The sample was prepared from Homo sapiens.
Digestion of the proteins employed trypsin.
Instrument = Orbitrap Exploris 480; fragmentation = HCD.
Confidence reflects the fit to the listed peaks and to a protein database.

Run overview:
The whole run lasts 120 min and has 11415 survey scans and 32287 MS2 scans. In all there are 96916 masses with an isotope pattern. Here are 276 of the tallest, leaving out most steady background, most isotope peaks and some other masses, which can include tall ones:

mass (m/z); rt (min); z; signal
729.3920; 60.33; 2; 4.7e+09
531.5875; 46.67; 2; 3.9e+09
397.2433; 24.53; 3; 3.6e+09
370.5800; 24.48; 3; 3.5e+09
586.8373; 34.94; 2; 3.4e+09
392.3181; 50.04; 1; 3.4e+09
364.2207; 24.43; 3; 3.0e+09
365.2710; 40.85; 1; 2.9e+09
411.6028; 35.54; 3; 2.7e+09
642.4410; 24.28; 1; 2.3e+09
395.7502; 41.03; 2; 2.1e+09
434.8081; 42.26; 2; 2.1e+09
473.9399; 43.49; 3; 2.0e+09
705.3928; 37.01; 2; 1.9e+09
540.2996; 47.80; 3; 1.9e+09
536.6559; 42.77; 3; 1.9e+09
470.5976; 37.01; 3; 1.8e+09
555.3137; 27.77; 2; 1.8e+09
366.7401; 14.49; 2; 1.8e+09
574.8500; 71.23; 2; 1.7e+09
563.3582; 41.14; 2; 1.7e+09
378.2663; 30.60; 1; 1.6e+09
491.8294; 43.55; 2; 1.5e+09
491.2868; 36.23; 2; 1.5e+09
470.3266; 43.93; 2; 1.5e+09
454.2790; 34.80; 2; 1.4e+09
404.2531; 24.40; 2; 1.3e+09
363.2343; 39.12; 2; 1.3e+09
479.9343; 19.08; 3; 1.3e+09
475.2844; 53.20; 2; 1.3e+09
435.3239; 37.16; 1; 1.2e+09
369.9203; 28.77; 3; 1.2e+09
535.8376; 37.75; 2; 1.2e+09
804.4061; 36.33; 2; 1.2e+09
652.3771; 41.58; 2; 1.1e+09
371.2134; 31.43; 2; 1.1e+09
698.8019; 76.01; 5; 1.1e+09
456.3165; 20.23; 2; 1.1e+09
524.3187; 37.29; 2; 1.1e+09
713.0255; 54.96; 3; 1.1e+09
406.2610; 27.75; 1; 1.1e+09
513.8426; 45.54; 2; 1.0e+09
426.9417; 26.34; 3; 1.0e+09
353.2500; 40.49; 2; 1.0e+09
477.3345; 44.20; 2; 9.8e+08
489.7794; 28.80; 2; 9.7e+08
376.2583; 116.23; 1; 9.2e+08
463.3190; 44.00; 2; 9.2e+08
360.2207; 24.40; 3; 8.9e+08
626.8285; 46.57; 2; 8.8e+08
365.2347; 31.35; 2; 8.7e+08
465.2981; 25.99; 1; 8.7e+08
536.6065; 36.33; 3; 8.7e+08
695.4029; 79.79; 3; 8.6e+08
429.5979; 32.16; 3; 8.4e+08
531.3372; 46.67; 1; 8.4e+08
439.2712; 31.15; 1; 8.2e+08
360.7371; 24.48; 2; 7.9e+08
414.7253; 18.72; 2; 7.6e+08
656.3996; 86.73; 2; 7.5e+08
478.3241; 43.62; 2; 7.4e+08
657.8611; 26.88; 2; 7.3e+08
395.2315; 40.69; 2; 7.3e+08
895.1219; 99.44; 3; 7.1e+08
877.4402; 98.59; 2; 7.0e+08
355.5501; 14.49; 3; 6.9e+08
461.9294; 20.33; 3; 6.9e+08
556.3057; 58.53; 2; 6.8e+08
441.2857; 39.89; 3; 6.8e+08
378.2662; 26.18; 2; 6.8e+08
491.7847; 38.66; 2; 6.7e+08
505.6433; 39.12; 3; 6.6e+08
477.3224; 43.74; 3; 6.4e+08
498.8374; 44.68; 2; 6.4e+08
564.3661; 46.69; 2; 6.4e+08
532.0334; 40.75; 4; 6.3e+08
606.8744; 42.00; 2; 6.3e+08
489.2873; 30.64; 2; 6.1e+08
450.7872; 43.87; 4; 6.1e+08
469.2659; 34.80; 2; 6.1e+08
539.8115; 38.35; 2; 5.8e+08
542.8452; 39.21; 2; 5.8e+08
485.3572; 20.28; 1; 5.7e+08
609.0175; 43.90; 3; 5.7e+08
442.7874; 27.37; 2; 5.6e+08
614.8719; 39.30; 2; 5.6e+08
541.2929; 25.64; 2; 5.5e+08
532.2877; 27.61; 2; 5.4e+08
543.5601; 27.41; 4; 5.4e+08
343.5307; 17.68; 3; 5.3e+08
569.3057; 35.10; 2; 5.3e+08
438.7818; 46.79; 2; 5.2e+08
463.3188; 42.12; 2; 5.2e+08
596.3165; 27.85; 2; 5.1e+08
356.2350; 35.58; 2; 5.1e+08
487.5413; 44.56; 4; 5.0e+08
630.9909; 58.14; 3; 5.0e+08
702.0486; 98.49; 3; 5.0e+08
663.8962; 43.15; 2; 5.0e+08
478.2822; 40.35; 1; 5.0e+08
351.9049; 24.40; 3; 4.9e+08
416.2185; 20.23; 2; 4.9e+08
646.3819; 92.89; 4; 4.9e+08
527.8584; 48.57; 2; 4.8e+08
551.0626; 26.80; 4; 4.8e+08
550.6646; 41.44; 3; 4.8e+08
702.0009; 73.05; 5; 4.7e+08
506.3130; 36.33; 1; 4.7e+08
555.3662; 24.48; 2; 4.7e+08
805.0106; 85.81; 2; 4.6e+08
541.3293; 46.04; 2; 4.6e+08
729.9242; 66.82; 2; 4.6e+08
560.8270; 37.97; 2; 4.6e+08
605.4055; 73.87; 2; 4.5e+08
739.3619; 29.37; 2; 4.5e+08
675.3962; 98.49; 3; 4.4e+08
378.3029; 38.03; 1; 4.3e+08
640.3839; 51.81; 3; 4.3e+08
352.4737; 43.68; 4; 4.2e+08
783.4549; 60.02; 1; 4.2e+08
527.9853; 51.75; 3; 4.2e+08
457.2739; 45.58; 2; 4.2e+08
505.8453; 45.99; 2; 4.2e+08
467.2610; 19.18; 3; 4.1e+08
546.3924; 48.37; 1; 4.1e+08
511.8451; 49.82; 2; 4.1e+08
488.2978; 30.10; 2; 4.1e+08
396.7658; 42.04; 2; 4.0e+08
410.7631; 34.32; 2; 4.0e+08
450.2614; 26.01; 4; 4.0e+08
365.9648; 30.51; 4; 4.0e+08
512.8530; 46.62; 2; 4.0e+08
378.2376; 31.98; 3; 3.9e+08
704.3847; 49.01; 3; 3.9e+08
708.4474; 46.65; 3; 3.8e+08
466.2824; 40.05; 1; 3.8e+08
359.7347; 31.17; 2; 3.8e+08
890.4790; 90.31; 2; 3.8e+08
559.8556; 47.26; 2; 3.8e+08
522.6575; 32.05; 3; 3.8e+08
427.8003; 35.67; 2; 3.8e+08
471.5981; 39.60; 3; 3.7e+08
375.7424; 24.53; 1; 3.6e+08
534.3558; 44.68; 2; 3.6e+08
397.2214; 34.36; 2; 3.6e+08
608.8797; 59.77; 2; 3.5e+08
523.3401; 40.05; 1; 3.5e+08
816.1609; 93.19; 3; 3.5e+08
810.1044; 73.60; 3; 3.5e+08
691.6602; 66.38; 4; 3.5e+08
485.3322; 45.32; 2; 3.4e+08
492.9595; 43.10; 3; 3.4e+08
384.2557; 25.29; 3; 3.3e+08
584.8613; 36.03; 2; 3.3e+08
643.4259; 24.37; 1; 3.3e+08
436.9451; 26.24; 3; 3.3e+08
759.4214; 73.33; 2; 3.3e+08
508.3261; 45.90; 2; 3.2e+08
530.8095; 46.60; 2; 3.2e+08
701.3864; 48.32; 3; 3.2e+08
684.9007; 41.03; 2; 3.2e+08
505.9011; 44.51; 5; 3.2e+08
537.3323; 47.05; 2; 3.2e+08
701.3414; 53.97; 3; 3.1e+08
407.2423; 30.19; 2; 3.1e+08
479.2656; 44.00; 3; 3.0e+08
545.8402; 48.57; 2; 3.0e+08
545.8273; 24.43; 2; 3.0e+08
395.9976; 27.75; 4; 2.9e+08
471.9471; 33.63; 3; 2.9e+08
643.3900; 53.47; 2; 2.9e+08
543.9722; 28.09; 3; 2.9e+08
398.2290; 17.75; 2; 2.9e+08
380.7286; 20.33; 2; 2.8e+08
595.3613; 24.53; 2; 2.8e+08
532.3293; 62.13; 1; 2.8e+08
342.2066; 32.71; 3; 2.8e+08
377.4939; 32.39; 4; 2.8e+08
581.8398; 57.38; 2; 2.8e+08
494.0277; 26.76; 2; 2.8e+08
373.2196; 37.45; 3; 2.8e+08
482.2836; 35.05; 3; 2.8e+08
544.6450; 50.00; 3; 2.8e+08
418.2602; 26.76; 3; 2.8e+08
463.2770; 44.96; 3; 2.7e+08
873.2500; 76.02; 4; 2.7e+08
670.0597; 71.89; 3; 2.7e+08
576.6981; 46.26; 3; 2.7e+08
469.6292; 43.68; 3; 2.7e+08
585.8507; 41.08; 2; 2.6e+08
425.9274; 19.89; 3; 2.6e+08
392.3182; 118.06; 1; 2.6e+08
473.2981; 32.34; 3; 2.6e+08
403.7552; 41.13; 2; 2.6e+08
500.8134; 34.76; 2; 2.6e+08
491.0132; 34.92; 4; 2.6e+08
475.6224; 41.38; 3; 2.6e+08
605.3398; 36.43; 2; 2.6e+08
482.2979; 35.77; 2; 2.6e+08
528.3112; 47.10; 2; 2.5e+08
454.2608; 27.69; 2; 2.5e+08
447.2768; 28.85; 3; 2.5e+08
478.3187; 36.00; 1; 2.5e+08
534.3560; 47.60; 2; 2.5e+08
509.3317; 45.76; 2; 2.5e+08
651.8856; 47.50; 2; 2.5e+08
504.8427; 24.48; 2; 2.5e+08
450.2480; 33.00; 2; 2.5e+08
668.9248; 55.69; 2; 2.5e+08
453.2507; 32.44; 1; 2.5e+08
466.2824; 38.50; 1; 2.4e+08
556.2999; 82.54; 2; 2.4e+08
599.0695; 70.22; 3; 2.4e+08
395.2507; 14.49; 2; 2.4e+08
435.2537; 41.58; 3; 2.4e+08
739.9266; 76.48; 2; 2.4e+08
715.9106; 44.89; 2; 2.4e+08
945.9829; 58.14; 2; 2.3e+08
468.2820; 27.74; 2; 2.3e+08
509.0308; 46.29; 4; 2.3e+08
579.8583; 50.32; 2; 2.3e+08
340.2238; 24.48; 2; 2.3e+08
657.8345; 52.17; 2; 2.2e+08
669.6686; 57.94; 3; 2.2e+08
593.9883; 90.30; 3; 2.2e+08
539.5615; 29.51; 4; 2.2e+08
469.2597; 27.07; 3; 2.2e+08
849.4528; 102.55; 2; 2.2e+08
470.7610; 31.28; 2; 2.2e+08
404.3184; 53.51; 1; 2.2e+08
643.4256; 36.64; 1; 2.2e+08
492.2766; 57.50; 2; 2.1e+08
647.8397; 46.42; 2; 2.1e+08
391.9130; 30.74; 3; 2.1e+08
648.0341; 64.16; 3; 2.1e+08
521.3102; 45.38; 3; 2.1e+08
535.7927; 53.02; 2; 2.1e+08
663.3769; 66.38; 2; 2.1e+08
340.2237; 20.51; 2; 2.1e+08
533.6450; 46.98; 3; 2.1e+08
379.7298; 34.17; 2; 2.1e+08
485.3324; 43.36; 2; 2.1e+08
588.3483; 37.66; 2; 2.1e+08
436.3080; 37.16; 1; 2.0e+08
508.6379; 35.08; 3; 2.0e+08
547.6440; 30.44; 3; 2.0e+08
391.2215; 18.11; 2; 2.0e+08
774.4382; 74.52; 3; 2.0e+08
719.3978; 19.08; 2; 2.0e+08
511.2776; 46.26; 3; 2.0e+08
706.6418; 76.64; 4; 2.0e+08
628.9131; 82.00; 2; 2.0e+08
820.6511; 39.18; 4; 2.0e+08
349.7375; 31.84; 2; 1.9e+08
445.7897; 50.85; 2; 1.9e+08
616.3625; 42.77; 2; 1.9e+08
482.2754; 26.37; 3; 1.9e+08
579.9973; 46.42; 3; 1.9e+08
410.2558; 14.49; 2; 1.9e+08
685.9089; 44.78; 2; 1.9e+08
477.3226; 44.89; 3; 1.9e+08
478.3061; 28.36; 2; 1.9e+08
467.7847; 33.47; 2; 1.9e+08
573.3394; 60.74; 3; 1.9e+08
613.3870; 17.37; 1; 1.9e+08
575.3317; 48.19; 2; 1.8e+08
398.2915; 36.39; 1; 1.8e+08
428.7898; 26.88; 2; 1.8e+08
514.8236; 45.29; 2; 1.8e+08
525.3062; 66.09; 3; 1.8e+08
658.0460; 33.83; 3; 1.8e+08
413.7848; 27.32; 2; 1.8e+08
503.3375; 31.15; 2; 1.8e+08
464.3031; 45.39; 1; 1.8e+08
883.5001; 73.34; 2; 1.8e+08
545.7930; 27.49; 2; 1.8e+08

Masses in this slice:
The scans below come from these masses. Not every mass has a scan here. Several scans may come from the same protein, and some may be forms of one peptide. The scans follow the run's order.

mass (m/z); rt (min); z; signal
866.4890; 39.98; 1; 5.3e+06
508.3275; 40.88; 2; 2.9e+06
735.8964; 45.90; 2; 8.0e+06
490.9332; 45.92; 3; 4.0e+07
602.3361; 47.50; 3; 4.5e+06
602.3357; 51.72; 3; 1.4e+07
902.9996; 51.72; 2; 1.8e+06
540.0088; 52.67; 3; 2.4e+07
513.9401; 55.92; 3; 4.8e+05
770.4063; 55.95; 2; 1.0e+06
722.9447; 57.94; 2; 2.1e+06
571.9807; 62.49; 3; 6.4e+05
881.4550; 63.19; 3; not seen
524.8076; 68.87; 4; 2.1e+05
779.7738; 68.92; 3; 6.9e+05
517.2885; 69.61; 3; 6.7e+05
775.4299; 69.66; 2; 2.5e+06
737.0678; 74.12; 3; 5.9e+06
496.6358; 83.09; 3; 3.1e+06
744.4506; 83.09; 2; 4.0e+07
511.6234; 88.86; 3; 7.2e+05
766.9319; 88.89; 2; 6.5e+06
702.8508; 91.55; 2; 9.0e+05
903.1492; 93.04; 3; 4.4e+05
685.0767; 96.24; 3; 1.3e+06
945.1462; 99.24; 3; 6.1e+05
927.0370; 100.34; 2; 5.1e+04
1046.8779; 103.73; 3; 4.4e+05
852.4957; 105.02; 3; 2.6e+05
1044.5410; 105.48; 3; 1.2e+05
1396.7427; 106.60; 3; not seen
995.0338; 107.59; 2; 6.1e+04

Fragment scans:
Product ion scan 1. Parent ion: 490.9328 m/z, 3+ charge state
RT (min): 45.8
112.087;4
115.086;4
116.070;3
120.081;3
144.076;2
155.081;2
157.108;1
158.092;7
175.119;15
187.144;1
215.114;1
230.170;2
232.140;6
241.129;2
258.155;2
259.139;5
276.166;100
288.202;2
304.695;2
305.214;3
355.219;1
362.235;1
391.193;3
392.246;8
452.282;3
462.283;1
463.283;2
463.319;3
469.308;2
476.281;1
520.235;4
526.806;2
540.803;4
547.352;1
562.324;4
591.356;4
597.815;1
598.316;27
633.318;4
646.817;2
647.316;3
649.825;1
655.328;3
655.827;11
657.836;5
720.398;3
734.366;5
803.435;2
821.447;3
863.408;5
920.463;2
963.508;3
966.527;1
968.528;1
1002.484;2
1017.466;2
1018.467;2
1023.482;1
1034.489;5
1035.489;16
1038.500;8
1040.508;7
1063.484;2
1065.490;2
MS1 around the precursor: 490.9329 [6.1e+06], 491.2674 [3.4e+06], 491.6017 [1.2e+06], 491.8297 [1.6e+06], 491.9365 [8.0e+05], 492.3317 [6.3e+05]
Fragment matches: {"immonium R-NH3": 112.09, "immonium F": 120.08, "y1-H2O": 157.11, "y1-NH3": 158.09, "y1": 175.12, "y2-H2O": 258.16, "y2-NH3": 259.14, "y2": 276.17, "b2(2+)": 304.70, "tag ion": 305.21, "y3": 391.19, "b1": 452.28, "b5(2+)": 476.28, "y4": 520.24, "b6(2+)": 540.80, "b2-NH3": 591.36, "b7(2+)": 598.32, "y5": 633.32, "b3-NH3": 720.40, "y6": 734.37, "b4-NH3": 821.45, "y7": 863.41, "y8-NH3": 1002.48}
Top hit: [+304.2071]-FRETLEDTR, probability 0.99

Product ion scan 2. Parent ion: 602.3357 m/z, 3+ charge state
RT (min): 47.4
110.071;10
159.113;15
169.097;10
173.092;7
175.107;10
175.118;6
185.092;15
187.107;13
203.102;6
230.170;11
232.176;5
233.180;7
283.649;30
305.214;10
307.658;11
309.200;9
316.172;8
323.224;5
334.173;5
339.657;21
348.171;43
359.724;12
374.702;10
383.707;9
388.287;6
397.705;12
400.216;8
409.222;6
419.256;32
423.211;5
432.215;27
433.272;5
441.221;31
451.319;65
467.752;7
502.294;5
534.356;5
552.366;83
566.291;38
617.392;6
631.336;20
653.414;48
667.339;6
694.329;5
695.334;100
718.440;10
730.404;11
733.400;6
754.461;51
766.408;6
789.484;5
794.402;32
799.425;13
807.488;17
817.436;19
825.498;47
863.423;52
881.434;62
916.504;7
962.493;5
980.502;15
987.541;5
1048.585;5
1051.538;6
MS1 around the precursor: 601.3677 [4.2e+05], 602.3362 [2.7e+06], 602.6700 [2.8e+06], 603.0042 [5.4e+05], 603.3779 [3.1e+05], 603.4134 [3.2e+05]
Fragment matches: {"VS-CO internal": 159.11, "VS-H2O internal": 169.10, "AT internal": 173.09, "TT-CO internal": 175.11, "TT-H2O internal": 185.09, "VS internal": 187.11, "TT internal": 203.10, "tag ion": 305.21, "b1": 419.26, "y1": 451.32, "b2-CH4SO": 502.29, "y2-H2O": 534.36, "y2": 552.37, "b2": 566.29, "b3-CH4SO": 631.34, "y3": 653.41, "a3": 667.34, "b3": 695.33, "b4-CH4SO": 730.40, "y4": 754.46, "a4": 766.41, "b4": 794.40, "y5-H2O": 807.49, "b5-CH4SO": 817.44, "y5": 825.50, "b5-H2O": 863.42, "b5": 881.43, "b6-CH4SO": 916.50, "b6-H2O": 962.49, "b6": 980.50, "b7-CH4SO": 987.54, "b7": 1051.54}
Top hit: [+304.2071]-NM[+15.9949]EVSVATTTK[+304.2071], probability 0.99

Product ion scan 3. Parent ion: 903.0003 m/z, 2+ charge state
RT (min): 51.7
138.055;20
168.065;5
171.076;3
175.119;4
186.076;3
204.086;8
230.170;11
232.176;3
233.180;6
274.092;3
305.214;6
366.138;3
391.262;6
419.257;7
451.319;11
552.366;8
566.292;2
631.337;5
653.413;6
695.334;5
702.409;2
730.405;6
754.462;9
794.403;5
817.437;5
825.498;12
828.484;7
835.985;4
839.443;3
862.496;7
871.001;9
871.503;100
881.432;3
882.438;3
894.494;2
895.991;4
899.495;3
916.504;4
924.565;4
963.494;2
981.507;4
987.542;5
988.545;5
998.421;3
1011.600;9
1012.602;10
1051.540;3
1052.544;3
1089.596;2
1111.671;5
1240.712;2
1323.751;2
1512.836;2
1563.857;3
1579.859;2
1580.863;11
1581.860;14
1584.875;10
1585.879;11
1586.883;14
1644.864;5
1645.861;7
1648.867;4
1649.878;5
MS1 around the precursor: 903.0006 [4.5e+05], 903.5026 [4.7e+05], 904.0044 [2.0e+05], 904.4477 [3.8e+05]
The same neutral mass as scan 2, in a different charge state, but 4 min later. Shared peaks include that scan's b4, b5, b7, y1, y2, y3, y4 and y5.
Fragment matches: {"tag ion": 305.21, "a1": 391.26, "b1": 419.26, "y1": 451.32, "y2": 552.37, "b2": 566.29, "b3-CH4SO": 631.34, "y3": 653.41, "b3": 695.33, "b4-CH4SO": 730.41, "y4": 754.46, "b4": 794.40, "b5-CH4SO": 817.44, "y5": 825.50, "precursor-CH4SO(2+)": 871.00, "b5": 881.43, "b5 isotope": 882.44, "precursor-NH3(2+)": 894.49, "b6-CH4SO": 916.50, "y6": 924.57, "b7-CH4SO": 987.54, "b7-CH4SO isotope": 988.55, "y7": 1011.60, "y7 isotope": 1012.60, "b7": 1051.54, "b7 isotope": 1052.54}
Top hit: [+304.2071]-NM[+15.9949]EVSVATTTK[+304.2071], probability 0.99

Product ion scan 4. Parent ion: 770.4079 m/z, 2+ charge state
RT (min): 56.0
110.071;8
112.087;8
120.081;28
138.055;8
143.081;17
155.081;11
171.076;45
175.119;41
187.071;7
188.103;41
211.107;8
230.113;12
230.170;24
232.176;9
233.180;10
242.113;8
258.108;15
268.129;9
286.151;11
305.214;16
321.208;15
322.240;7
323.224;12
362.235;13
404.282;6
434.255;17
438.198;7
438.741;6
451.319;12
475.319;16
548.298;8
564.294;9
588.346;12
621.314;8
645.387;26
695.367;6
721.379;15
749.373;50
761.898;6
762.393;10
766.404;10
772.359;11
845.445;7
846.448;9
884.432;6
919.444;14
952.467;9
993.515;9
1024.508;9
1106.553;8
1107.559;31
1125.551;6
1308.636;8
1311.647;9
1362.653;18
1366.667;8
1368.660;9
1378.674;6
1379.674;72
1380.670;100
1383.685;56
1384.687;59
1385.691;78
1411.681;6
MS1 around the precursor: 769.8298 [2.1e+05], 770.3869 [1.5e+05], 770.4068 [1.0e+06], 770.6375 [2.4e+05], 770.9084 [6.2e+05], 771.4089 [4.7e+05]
Fragment matches: {"immonium R-NH3": 112.09, "immonium F": 120.08, "y1": 175.12, "y2-NH3": 286.15, "tag ion": 305.21, "b1": 434.26, "b2": 548.30, "y5": 588.35, "b3": 695.37, "b4-NH3": 749.37, "precursor-NH3(2+)": 761.90, "precursor-NH3(2+) isotope": 762.39, "b4": 766.40, "y8": 845.45, "b6": 952.47, "y10": 1106.55}
Top hit: [+304.2071]-ENFAGEATLQR, probability 0.99

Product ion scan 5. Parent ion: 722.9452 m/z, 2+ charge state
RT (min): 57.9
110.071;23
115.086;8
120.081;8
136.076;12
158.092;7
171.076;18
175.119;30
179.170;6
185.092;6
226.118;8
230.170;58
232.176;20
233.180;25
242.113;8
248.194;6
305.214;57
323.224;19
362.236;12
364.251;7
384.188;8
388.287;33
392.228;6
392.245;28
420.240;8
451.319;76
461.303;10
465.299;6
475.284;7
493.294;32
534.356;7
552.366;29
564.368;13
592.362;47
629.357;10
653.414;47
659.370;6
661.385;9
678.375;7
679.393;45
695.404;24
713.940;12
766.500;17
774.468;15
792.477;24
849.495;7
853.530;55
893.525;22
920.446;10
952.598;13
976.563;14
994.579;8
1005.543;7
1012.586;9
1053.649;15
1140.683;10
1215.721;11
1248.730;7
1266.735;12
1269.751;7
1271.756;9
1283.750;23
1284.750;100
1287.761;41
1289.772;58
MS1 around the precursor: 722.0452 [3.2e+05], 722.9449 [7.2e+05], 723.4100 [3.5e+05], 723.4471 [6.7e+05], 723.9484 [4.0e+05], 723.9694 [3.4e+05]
Fragment matches: {"tag ion": 305.21, "a1": 364.25, "b1": 392.25, "y1": 451.32, "a2": 465.30, "b2-H2O": 475.28, "b2": 493.29, "y2-H2O": 534.36, "y2": 552.37, "a3": 564.37, "b3": 592.36, "y3": 653.41, "b4-H2O": 661.39, "b4": 679.39, "precursor-H2O(2+)": 713.94, "y4": 766.50, "b5-H2O": 774.47, "b5": 792.48, "y5": 853.53, "b6": 893.53, "y6": 952.60, "b7-H2O": 976.56, "b7": 994.58, "y7": 1053.65}
Top hit: [+304.2071]-STVSLTTK[+304.2071], probability 0.99

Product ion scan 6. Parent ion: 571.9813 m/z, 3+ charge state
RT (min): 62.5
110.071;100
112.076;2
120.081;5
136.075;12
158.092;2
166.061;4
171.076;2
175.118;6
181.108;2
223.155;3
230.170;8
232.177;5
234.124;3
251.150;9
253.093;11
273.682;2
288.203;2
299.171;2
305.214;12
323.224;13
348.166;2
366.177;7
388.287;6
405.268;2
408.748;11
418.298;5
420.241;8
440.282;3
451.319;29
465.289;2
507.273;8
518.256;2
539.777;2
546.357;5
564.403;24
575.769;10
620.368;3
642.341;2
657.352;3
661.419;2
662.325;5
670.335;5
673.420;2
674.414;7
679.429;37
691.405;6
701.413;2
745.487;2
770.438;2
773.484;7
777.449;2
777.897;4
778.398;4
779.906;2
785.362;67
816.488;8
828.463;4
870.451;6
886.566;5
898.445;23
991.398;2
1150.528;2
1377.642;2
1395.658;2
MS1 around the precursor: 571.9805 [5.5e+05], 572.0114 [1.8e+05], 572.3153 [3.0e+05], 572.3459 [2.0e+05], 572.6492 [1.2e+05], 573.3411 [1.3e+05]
Fragment matches: {"immonium H": 110.07, "immonium Y": 136.08, "LH-CO internal": 223.16, "LH internal": 251.15, "HD internal": 253.09, "tag ion": 305.21, "DLH internal": 366.18, "y4(2+)": 408.75, "b1": 420.24, "y1": 451.32, "y5(2+)": 465.29, "b2": 507.27, "b6(2+)": 518.26, "y2": 564.40, "b7(2+)": 575.77, "a3": 642.34, "y3-H2O": 661.42, "b3": 670.34, "y3": 679.43, "b4": 785.36, "y4": 816.49, "a5": 870.45, "b5": 898.45, "b7": 1150.53}
Top hit: [+304.2071]-DSYDLHDLK[+304.2071], probability 0.99

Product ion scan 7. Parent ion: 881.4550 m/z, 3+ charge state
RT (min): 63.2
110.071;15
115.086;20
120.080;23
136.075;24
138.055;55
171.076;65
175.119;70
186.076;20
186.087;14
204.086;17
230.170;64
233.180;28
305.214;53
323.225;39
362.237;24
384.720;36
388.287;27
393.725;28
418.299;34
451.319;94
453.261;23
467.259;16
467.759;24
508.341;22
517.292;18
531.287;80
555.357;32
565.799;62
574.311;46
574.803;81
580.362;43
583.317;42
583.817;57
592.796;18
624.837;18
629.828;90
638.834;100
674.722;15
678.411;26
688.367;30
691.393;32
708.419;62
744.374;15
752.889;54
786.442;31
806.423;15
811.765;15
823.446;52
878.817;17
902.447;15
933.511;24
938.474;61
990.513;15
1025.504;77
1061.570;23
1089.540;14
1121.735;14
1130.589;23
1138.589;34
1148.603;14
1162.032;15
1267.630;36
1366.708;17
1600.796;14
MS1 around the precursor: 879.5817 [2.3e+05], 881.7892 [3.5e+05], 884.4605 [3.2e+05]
Fragment matches: {"immonium H": 110.07, "immonium F": 120.08, "tag ion": 305.21, "b5-H2O(2+)": 384.72, "b5(2+)": 393.73, "b1": 418.30, "y1": 451.32, "b6(2+)": 467.26, "b7(2+)": 531.29, "b2": 555.36, "b8-H2O(2+)": 565.80, "b8(2+)": 574.80, "y2": 580.36, "b9-H2O(2+)": 629.83, "b9(2+)": 638.83, "b10(2+)": 688.37, "y3-NH3": 691.39, "y3": 708.42, "b11-NH3(2+)": 744.37, "b11(2+)": 752.89, "b5": 786.44, "y4-NH3": 806.42, "y4": 823.45, "b6": 933.51, "y5": 938.47, "y6": 1025.50, "b7": 1061.57, "b8-H2O": 1130.59, "y7": 1138.59, "b8": 1148.60, "y8": 1267.63, "y9": 1366.71}
Top hit: [+304.2071]-IHSGSFQSQVELSN[+0.9840]DQEK[+304.2071], probability 0.99

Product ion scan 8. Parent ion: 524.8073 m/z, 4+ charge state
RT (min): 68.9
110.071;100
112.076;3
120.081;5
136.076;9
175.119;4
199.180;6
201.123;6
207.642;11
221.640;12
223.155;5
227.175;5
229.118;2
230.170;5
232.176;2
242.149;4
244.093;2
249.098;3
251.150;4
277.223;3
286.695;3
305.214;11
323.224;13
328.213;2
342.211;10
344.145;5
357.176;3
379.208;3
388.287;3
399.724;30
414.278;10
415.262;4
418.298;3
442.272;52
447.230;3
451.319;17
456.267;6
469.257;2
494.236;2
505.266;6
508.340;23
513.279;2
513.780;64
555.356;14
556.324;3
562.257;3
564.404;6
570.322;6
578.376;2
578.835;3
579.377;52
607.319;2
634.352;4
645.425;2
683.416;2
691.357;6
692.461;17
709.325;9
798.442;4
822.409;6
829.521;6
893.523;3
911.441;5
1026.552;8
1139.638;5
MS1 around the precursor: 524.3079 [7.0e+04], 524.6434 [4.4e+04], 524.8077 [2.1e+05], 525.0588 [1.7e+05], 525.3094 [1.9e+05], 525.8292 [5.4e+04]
Fragment matches: {"immonium H": 110.07, "N[+0.9840]I-CO internal": 201.12, "b1(2+)": 221.64, "HL-CO internal": 223.16, "N[+0.9840]I internal": 229.12, "IQ internal": 242.15, "QN[+0.9840] internal": 244.09, "HL internal": 251.15, "tag ion": 305.21, "b3(2+)": 342.21, "N[+0.9840]ID internal": 344.15, "IQN[+0.9840] internal": 357.18, "IQH internal": 379.21, "b4(2+)": 399.72, "a1": 414.28, "y5(2+)": 415.26, "b1": 442.27, "y1": 451.32, "b5(2+)": 456.27, "DIQH internal": 494.24, "b6-NH3(2+)": 505.27, "y2": 508.34, "b6(2+)": 513.78, "b2": 555.36, "b7(2+)": 570.32, "y3": 579.38, "b8(2+)": 634.35, "b3": 683.42, "y4": 692.46, "b4": 798.44, "y5": 829.52, "b5-H2O": 893.52, "b6": 1026.55, "b7": 1139.64}
Top hit: [+304.2071]-HIQN[+0.9840]IDIQHLAGK[+304.2071], probability 0.99

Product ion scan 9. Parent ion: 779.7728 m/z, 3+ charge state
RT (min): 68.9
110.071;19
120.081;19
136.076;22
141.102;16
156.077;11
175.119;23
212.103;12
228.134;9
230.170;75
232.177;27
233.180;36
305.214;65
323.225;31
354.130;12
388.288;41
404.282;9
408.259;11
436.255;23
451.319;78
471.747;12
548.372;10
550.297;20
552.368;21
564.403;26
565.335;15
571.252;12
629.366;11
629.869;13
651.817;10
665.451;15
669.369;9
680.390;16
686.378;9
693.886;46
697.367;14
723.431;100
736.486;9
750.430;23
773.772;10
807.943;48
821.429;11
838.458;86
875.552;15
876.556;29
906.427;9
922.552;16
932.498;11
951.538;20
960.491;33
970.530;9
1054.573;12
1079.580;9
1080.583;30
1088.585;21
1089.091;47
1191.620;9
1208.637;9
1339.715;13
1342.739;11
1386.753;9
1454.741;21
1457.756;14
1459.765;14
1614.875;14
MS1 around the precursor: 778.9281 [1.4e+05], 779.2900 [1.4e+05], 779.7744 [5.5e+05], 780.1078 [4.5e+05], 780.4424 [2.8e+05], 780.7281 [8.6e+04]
Fragment matches: {"immonium F": 120.08, "tag ion": 305.21, "a1": 408.26, "b1": 436.26, "y1": 451.32, "b2": 550.30, "y2": 552.37, "b4(2+)": 565.34, "b5(2+)": 629.37, "b5(2+) isotope": 629.87, "a3": 669.37, "b6(2+)": 693.89, "b3": 697.37, "y4": 723.43, "b7(2+)": 750.43, "precursor-H2O(3+)": 773.77, "b8(2+)": 807.94, "y5-NH3": 821.43, "y5": 838.46, "y6": 951.54, "y7": 1080.58, "y8-NH3": 1191.62, "y8": 1208.64, "b8": 1614.88}
Top hit: [+304.2071]-MNFK[+304.2071]QELN[+0.9840]GNTK[+304.2071], probability 0.99

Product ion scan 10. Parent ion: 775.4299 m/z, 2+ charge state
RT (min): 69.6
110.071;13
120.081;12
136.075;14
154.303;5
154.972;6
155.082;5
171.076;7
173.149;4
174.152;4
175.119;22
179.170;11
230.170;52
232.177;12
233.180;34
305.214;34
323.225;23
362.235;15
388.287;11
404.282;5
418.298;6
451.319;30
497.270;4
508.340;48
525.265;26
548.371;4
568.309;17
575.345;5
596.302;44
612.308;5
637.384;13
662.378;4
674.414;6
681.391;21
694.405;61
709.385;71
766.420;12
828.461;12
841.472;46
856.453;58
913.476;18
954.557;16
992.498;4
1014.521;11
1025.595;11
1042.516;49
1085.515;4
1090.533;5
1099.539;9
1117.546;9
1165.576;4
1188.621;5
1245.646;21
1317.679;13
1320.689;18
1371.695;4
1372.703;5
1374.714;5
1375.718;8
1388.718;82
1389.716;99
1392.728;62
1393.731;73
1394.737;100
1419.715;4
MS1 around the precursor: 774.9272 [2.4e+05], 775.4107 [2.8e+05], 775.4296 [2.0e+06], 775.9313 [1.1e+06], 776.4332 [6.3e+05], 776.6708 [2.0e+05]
Fragment matches: {"immonium F": 120.08, "tag ion": 305.21, "b1": 362.24, "y1": 451.32, "a2": 497.27, "y2": 508.34, "b2": 525.27, "a3": 568.31, "b3": 596.30, "y3": 637.38, "a4": 681.39, "y4": 694.41, "b4": 709.39, "precursor-H2O(2+)": 766.42, "a5": 828.46, "y5": 841.47, "b5": 856.45, "b6": 913.48, "y6": 954.56, "a7": 1014.52, "y7": 1025.60, "b7": 1042.52, "b8": 1099.54, "y8": 1188.62}
Top hit: [+304.2071]-GM[+31.9898]ALFGEGK[+304.2071], probability 0.90

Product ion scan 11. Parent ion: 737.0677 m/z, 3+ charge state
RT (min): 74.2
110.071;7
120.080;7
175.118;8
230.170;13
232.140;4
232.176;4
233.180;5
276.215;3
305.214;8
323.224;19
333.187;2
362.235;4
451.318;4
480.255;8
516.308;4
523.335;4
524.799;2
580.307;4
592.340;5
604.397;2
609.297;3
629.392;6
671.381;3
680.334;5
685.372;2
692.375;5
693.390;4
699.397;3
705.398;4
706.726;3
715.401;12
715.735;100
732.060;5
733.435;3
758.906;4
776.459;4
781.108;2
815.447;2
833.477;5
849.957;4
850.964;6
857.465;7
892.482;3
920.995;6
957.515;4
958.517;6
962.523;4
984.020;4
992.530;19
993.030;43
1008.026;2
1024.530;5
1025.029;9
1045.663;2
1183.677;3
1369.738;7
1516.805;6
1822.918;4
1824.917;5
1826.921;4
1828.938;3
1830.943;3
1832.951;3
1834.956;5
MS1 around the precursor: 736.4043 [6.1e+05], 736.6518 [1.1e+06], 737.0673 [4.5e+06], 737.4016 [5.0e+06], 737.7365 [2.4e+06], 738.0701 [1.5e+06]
Fragment matches: nothing assigned
Top hit: not identified

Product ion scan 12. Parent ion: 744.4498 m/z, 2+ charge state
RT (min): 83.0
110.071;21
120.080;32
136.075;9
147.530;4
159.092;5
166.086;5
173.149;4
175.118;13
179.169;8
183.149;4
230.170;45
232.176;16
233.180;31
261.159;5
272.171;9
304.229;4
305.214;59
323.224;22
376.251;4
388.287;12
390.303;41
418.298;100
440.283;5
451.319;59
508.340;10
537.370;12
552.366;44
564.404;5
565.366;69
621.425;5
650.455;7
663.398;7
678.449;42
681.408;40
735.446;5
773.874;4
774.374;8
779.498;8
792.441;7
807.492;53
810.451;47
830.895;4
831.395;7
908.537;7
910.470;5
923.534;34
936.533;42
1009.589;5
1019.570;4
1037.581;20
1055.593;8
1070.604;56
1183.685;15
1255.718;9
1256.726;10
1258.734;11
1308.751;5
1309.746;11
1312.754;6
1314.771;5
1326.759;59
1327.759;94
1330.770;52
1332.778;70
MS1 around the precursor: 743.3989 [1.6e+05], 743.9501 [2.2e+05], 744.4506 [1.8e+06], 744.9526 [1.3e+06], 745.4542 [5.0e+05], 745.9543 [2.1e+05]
Fragment matches: {"immonium F": 120.08, "FL internal": 261.16, "tag ion": 305.21, "a1": 390.30, "b1": 418.30, "y1": 451.32, "a2": 537.37, "y2": 552.37, "b2": 565.37, "a3": 650.46, "y3-H2O": 663.40, "b3": 678.45, "y3": 681.41, "precursor-H2O(2+)": 735.45, "a4": 779.50, "y4-H2O": 792.44, "b4": 807.49, "y4": 810.45, "a5": 908.54, "y5": 923.53, "b5": 936.53, "a6": 1009.59, "b6-H2O": 1019.57, "b6": 1037.58, "y6": 1070.60}
Top hit: [+304.2071]-LFLEETK[+304.2071], probability 0.99

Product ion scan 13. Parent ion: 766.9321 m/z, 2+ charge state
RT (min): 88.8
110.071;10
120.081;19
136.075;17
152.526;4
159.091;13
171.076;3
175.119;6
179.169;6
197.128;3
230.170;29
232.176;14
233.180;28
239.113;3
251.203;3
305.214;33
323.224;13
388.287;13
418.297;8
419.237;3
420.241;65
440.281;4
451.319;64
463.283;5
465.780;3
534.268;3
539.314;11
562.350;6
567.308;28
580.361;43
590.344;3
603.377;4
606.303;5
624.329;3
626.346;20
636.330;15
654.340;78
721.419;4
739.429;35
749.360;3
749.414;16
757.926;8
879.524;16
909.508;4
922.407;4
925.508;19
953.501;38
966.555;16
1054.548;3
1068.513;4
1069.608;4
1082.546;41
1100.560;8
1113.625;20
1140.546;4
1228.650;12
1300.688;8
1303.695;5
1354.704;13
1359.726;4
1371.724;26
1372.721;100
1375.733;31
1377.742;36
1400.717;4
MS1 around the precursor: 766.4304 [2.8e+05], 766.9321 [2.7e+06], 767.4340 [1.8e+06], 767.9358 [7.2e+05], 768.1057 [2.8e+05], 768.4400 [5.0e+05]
Fragment matches: {"immonium F": 120.08, "immonium W": 159.09, "tag ion": 305.21, "b1": 420.24, "y1": 451.32, "FSLW internal": 534.27, "a2": 539.31, "y2-H2O": 562.35, "b2": 567.31, "y2": 580.36, "a3": 626.35, "b3-H2O": 636.33, "b3": 654.34, "b4-H2O": 749.41, "precursor-H2O(2+)": 757.93, "y4": 879.52, "a5": 925.51, "b5": 953.50, "y5": 966.56, "a6": 1054.55, "b6": 1082.55, "y6": 1113.63}
Top hit: [+304.2071]-DFSLWEK[+304.2071], probability 0.95

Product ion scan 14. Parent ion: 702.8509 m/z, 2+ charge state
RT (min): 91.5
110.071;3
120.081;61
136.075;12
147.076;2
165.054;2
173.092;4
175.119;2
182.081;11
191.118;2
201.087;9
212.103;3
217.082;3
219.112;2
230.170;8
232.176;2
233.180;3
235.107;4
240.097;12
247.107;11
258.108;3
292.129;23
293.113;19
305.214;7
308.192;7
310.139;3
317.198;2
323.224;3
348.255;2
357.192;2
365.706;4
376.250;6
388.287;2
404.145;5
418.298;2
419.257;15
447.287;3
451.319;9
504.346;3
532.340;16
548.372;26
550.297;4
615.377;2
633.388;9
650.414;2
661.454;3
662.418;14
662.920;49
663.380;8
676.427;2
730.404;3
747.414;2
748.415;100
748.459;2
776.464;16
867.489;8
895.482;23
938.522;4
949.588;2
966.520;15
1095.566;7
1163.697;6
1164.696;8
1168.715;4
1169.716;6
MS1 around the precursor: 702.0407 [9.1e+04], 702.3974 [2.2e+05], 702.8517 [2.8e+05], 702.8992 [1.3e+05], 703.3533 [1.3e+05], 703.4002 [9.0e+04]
Fragment matches: {"immonium F": 120.08, "immonium Y": 136.08, "AE-CO internal": 173.09, "y1": 182.08, "FA-CO internal": 191.12, "AE internal": 201.09, "TD internal": 217.08, "FA internal": 219.11, "EQ-H2O internal": 240.10, "EQ internal": 258.11, "y2-H2O": 292.13, "y2-NH3": 293.11, "tag ion": 305.21, "y2": 310.14, "b1": 419.26, "a2": 504.35, "b2": 532.34, "b3-H2O": 615.38, "b3": 633.39, "b4-H2O": 730.40, "b4": 748.42, "a5": 867.49, "b5": 895.48, "a6": 938.52, "b6": 966.52, "b7": 1095.57}
Top hit: [+304.2071]-NLTDFAEQY, probability 0.99

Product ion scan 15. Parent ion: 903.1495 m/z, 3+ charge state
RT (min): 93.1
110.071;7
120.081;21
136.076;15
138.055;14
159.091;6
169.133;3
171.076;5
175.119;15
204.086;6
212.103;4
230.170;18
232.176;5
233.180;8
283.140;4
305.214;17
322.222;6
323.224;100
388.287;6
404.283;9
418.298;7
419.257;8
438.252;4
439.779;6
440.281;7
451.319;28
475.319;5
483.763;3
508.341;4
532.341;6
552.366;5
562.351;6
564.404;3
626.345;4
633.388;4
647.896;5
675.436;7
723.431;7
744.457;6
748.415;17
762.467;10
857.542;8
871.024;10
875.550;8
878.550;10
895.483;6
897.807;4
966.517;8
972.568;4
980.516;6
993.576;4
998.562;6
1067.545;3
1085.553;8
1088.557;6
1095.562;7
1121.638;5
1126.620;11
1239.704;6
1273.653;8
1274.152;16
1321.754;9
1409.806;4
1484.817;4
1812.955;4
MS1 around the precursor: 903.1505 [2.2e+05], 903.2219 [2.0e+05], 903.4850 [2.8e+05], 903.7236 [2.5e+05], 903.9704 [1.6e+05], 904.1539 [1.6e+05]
Fragment matches: {"immonium F": 120.08, "immonium Y": 136.08, "immonium W": 159.09, "tag ion": 305.21, "b1": 419.26, "y4(2+)": 439.78, "y4(2+) isotope": 440.28, "b2": 532.34, "b3": 633.39, "b4": 748.42, "y4": 878.55, "b5": 895.48, "b6": 966.52, "y13(2+)": 980.52, "y5": 993.58, "y15(2+)": 1088.56, "b7": 1095.56, "y6": 1121.64, "y8": 1321.75, "y9": 1484.82, "y12": 1812.96}
Top hit: [+304.2071]-NLTDFAEQYSIQDWAK[+304.2071]R[+14.0157], probability 0.30; else [+304.2071]-NLTDFAEQYSIQD[+14.0157]WAK[+304.2071]R, probability 0.20
Same sequence; the site is what is uncertain.

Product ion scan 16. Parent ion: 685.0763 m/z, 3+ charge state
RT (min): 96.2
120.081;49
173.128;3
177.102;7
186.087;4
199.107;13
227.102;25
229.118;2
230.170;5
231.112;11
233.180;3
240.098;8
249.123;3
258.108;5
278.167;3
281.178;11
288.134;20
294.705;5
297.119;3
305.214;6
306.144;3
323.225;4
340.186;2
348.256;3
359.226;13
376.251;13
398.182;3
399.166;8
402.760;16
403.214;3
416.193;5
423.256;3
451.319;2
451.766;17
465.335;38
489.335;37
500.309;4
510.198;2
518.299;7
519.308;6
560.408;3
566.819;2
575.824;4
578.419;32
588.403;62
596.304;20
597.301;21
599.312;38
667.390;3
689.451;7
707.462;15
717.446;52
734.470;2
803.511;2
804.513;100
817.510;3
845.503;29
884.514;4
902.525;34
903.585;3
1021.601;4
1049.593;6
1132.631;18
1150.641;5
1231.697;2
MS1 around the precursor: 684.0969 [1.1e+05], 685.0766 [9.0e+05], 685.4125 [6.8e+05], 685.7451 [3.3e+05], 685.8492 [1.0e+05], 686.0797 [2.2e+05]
Fragment matches: nothing assigned
Top hit: no confident match

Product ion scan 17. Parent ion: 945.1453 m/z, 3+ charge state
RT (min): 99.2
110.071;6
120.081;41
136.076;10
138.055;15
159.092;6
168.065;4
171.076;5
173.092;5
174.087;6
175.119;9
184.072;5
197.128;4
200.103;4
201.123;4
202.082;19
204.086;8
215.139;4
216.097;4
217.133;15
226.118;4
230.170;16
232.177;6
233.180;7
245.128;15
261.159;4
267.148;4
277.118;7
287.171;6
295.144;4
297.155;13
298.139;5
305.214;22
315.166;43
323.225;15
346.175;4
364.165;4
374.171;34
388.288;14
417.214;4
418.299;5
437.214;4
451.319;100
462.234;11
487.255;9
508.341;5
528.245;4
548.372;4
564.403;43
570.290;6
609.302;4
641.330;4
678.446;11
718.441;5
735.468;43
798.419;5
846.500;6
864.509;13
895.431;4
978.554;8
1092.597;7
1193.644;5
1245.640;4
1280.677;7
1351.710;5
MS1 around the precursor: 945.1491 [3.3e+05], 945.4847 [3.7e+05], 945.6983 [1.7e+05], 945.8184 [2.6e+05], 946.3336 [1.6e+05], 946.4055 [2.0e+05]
Fragment matches: {"immonium F": 120.08, "TA internal": 173.09, "a2": 174.09, "b2-H2O": 184.07, "IT-H2O internal": 197.13, "AQ internal": 200.10, "SL internal": 201.12, "b2": 202.08, "IT internal": 215.14, "TN internal": 216.10, "PF-CO internal": 217.13, "QP internal": 226.12, "PF internal": 245.13, "LF internal": 261.16, "FF-CO internal": 267.15, "FE internal": 277.12, "a3": 287.17, "FF internal": 295.14, "b3-H2O": 297.16, "b3-NH3": 298.14, "tag ion": 305.21, "b3": 315.17, "PFE internal": 374.17, "y1": 451.32, "b4": 462.23, "PFEI internal": 487.26, "y2": 564.40, "b5": 609.30, "y3": 678.45, "y4-NH3": 718.44, "y4": 735.47, "y5-H2O": 846.50, "y5": 864.51, "b8": 895.43, "y6": 978.55, "y7": 1092.60, "y8": 1193.64, "y9": 1280.68, "y10": 1351.71}
Top hit: NSLFFSAQPFEITASTNNEGNLK[+304.2071], probability 0.99

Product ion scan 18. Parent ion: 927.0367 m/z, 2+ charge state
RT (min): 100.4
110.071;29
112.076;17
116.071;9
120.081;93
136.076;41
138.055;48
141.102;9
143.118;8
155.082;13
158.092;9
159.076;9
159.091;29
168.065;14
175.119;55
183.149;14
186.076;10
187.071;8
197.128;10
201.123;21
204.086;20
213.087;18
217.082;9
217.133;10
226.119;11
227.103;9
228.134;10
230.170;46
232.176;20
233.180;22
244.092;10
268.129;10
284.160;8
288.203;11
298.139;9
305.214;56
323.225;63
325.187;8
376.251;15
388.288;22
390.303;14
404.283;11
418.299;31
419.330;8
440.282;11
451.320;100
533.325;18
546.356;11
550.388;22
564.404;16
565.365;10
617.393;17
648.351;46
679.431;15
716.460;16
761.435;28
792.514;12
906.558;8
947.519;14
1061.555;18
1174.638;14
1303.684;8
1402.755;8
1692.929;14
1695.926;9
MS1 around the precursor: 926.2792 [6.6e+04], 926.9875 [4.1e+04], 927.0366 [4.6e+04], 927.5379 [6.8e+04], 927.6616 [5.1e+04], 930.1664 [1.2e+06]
Fragment matches: {"immonium W": 159.09, "tag ion": 305.21, "a1": 390.30, "b1": 418.30, "y1": 451.32, "b2": 533.33, "y2": 550.39, "b3": 648.35, "y3": 679.43, "b4": 761.44, "y4": 792.51, "y5": 906.56, "b5": 947.52, "b6": 1061.56, "b7": 1174.64, "b8": 1303.68, "b9": 1402.76}
Top hit: [+304.2071]-IDDIWNLEVK[+304.2071], probability 0.99

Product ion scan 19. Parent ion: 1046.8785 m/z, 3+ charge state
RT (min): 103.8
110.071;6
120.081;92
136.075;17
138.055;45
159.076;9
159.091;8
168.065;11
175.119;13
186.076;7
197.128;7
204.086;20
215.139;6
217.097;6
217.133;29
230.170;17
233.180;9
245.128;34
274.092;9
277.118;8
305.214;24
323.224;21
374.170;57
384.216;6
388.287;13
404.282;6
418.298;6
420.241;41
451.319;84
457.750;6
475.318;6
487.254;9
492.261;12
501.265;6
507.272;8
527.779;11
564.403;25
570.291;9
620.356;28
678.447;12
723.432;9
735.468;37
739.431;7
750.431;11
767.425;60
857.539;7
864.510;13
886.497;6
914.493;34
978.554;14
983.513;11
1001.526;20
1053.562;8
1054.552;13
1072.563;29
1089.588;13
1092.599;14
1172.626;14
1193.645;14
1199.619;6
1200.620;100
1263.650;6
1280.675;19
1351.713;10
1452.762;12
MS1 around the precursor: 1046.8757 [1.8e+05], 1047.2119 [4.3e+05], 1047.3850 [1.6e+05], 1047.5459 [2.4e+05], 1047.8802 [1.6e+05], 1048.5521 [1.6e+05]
Relative to scan 17, this peptide measures about 305.20 Da heavier. Shared peaks include scan 17's y3, y4, y5, y6, y7, y8, y9 and y10. Moved by the same mass: scan 17's b2 to 507.27, b3 to 620.36, b4 to 767.43, b5 to 914.49, b8 to 1200.62.
Fragment matches: {"immonium F": 120.08, "SA internal": 159.08, "IT-H2O internal": 197.13, "IT internal": 215.14, "PF-CO internal": 217.13, "PF internal": 245.13, "FE internal": 277.12, "tag ion": 305.21, "PFE internal": 374.17, "b1": 420.24, "y1": 451.32, "PFEI internal": 487.25, "b2": 507.27, "y2": 564.40, "b3": 620.36, "y3": 678.45, "y4": 735.47, "a4": 739.43, "b4": 767.43, "y5": 864.51, "a5": 886.50, "b5": 914.49, "y6": 978.55, "b6-H2O": 983.51, "b6": 1001.53, "b7-H2O": 1054.55, "b7": 1072.56, "y7": 1092.60, "a8": 1172.63, "y8": 1193.65, "b8": 1200.62, "y9-NH3": 1263.65, "y9": 1280.68, "y10": 1351.71, "y11": 1452.76}
Top hit: [+304.2071]-N[+0.9840]SLFFSAQPFEITASTNNEGNLK[+304.2071], probability 0.99

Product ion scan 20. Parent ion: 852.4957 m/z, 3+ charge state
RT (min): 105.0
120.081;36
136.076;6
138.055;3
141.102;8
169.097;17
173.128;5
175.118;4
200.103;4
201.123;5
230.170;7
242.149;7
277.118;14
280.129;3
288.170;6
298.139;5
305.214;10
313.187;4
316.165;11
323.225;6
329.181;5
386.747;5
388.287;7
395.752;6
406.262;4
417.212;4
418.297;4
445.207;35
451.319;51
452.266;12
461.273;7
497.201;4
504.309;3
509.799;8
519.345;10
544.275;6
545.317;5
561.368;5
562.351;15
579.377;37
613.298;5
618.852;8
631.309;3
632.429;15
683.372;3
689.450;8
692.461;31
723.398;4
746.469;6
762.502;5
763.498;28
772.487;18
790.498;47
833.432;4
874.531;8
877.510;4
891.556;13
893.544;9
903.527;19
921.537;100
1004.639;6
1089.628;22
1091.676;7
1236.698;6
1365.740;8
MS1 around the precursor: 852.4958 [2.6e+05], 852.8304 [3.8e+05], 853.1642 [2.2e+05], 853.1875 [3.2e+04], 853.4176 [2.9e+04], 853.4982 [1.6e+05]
Fragment matches: {"immonium F": 120.08, "PA-CO internal": 141.10, "PA internal": 169.10, "SL-CO internal": 173.13, "QA internal": 200.10, "SL internal": 201.12, "LQ internal": 242.15, "FE internal": 277.12, "tag ion": 305.21, "LQA internal": 313.19, "PAF internal": 316.17, "SLQ internal": 329.18, "b1": 406.26, "PAFE internal": 445.21, "y1": 451.32, "b2": 519.35, "PAFEV internal": 544.28, "y2-H2O": 561.37, "y2-NH3": 562.35, "y2": 579.38, "PAFEVS internal": 631.31, "b3": 632.43, "b4": 689.45, "y3": 692.46, "y4-NH3": 746.47, "a5": 762.50, "y4": 763.50, "b5-H2O": 772.49, "b5": 790.50, "y5-NH3": 874.53, "y5": 891.56, "a6": 893.54, "b6-H2O": 903.53, "b6": 921.54, "y6": 1004.64, "b8": 1089.63, "y7": 1091.68, "b9": 1236.70, "b10": 1365.74}
Top hit: [+304.2071]-TILGTMPAFEVSLQALQK[+304.2071], probability 0.99

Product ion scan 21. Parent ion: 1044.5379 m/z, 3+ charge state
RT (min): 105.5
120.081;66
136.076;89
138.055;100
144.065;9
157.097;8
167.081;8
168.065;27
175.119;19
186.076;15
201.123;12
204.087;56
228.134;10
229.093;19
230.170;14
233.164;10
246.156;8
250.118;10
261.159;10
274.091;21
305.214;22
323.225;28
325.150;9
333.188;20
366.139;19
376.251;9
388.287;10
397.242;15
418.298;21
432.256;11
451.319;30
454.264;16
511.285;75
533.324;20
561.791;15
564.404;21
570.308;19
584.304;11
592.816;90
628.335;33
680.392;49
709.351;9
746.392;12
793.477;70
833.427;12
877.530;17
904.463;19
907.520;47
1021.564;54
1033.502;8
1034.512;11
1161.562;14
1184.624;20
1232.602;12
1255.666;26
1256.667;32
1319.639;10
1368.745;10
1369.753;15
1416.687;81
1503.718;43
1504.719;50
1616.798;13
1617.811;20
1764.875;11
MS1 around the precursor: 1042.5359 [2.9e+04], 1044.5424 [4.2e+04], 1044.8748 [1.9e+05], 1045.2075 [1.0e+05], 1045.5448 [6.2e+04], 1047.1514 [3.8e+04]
Fragment matches: {"immonium F": 120.08, "immonium Y": 136.08, "y1": 175.12, "LS internal": 201.12, "LN internal": 228.13, "NN internal": 229.09, "FL-CO internal": 233.16, "y2": 246.16, "FL internal": 261.16, "tag ion": 305.21, "y3": 333.19, "b1": 418.30, "y4": 432.26, "b2": 533.32, "b3": 680.39, "y6": 746.39, "b4": 793.48, "y7": 833.43, "y8": 904.46, "b5": 907.52, "b6": 1021.56, "y9": 1033.50, "y10": 1161.56, "b7": 1184.62, "y11": 1232.60, "b8": 1255.67, "b8 isotope": 1256.67, "y12": 1319.64, "b9": 1368.75, "b9 isotope": 1369.75, "y13": 1416.69, "y14": 1503.72, "y14 isotope": 1504.72, "y15": 1616.80, "y15 isotope": 1617.81}
Top hit: [+304.2071]-IDFLNNYALFLSPSAQQ[+0.9840]ASWQVSAR, probability 0.95

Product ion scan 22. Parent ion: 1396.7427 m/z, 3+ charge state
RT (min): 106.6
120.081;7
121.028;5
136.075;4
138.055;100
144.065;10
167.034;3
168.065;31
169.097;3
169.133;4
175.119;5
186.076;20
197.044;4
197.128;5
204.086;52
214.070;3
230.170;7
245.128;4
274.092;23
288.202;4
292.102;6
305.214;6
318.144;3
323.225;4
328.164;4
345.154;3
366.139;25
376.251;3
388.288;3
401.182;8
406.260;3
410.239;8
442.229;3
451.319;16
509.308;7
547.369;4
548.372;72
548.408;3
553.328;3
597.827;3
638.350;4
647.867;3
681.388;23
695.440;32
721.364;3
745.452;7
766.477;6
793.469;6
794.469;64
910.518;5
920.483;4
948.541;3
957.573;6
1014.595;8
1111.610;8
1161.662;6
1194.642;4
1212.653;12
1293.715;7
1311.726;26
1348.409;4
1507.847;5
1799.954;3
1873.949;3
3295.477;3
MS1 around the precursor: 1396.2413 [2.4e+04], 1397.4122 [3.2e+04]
Fragment matches: {"immonium F": 120.08, "immonium Y": 136.08, "VP-CO internal": 169.13, "VP internal": 197.13, "PF internal": 245.13, "tag ion": 305.21, "PGY internal": 318.14, "b1": 406.26, "PVVN internal": 410.24, "VNVE internal": 442.23, "y1": 451.32, "PVVNV internal": 509.31, "y2": 548.37, "b2": 553.33, "PVVNVE internal": 638.35, "b3": 681.39, "y3": 695.44, "a4": 766.48, "b4": 794.47, "b6": 948.54, "y5": 957.57, "y6": 1014.60, "b7": 1111.61, "y7": 1161.66, "b8-H2O": 1194.64, "b8": 1212.65, "b9-H2O": 1293.72, "b9": 1311.73, "b11": 1507.85}
Top hit: [+304.2071]-TFQIPGYTVPVVNVEVSPFTIEM[+15.9949]SAFGYVFPK[+304.2071], probability 0.90

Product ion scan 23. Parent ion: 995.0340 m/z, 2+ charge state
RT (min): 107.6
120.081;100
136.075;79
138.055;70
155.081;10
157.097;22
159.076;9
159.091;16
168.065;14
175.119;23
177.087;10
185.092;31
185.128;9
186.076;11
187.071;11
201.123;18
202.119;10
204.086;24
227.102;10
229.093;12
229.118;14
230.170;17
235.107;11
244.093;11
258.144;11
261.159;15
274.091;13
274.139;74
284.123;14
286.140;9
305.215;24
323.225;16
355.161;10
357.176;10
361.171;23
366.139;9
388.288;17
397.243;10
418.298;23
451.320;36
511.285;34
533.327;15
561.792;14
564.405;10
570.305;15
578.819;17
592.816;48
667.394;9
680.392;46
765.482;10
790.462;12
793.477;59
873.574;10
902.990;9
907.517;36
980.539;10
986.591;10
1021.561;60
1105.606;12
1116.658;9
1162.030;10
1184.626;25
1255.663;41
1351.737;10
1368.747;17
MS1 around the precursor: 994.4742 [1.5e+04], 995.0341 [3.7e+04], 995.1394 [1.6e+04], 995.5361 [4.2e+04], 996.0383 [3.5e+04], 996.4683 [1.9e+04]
Compared with scan 21, the neutral mass is about 1142.54 Da lighter. The peaks in common include that scan's b2, b3, b4, b5, b6, b7, b8 and b9. Moved by the same mass: that scan's y14 to 361.17 (y4 here).
Fragment matches: {"immonium F": 120.08, "immonium Y": 136.08, "SP-CO internal": 157.10, "y2-H2O": 159.08, "y2": 177.09, "SP internal": 185.09, "AL internal": 185.13, "LS internal": 201.12, "NN internal": 229.09, "YA internal": 235.11, "FL internal": 261.16, "y3": 274.14, "tag ion": 305.22, "y4": 361.17, "b1": 418.30, "b2": 533.33, "b3": 680.39, "a4": 765.48, "b4": 793.48, "b5": 907.52, "b6": 1021.56, "b7": 1184.63, "b8": 1255.66, "b9": 1368.75}
Top hit: [+304.2071]-IDFLNNYALFLSPSA, probability 0.99

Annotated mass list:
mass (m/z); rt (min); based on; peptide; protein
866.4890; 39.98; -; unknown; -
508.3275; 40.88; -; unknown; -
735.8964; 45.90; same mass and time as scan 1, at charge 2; [+304.2071]-FRETLEDTR; APOB
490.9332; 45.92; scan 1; [+304.2071]-FRETLEDTR; APOB
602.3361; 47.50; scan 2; [+304.2071]-NM[+15.9949]EVSVATTTK[+304.2071]; APOB
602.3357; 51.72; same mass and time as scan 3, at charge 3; [+304.2071]-NM[+15.9949]EVSVATTTK[+304.2071]; APOB
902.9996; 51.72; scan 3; [+304.2071]-NM[+15.9949]EVSVATTTK[+304.2071]; APOB
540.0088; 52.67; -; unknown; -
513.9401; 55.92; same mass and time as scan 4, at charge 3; [+304.2071]-ENFAGEATLQR; APOB
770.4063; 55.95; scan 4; [+304.2071]-ENFAGEATLQR; APOB
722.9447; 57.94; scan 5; [+304.2071]-STVSLTTK[+304.2071]; APOB
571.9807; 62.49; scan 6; [+304.2071]-DSYDLHDLK[+304.2071]; APOB
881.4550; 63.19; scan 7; [+304.2071]-IHSGSFQSQVELSN[+0.9840]DQEK[+304.2071]; APOB
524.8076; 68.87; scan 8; [+304.2071]-HIQN[+0.9840]IDIQHLAGK[+304.2071]; APOB
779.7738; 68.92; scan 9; [+304.2071]-MNFK[+304.2071]QELN[+0.9840]GNTK[+304.2071]; APOB
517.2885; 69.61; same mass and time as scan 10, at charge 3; [+304.2071]-GM[+31.9898]ALFGEGK[+304.2071]; APOB
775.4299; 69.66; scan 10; [+304.2071]-GM[+31.9898]ALFGEGK[+304.2071]; APOB
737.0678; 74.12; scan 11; unknown; -
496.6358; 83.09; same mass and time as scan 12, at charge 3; [+304.2071]-LFLEETK[+304.2071]; APOB
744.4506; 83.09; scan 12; [+304.2071]-LFLEETK[+304.2071]; APOB
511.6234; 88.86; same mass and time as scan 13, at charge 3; [+304.2071]-DFSLWEK[+304.2071]; APOB
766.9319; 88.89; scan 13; [+304.2071]-DFSLWEK[+304.2071]; APOB
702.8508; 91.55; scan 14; [+304.2071]-NLTDFAEQY; APOB
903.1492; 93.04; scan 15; [+304.2071]-NLTDFAEQYSIQDWAK[+304.2071]R[+14.0157] (only a guess); APOB, if the peptide is right
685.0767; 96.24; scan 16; unknown; -
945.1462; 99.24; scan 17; NSLFFSAQPFEITASTNNEGNLK[+304.2071]; APOB
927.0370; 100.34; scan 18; [+304.2071]-IDDIWNLEVK[+304.2071]; APOB
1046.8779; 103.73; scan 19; [+304.2071]-N[+0.9840]SLFFSAQPFEITASTNNEGNLK[+304.2071]; APOB
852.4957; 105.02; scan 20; [+304.2071]-TILGTMPAFEVSLQALQK[+304.2071]; APOB
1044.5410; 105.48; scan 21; [+304.2071]-IDFLNNYALFLSPSAQQ[+0.9840]ASWQVSAR; APOB
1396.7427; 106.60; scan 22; [+304.2071]-TFQIPGYTVPVVNVEVSPFTIEM[+15.9949]SAFGYVFPK[+304.2071]; APOB
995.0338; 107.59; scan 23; [+304.2071]-IDFLNNYALFLSPSA; APOB

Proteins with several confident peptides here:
- Scans 1, 2, 3, 4, 5, 6, 7, 8, 9, 10, 12, 13, 14, 17, 18, 19, 20, 21, 22 and 23: 18 peptides of Apolipoprotein B-100 (APOB, P04114). These scans cover residues 2187-2195, 2272-2284, 2468-2474, 2512-2520, 2560-2568, 2592-2609, 3006-3014, 3035-3057, 3068-3092, 3149-3155, 3245-3276, 3412-3430, 3438-3449, 3538-3558 and 3639-3656 of its 4563 residues. Scan 15 may belong here too.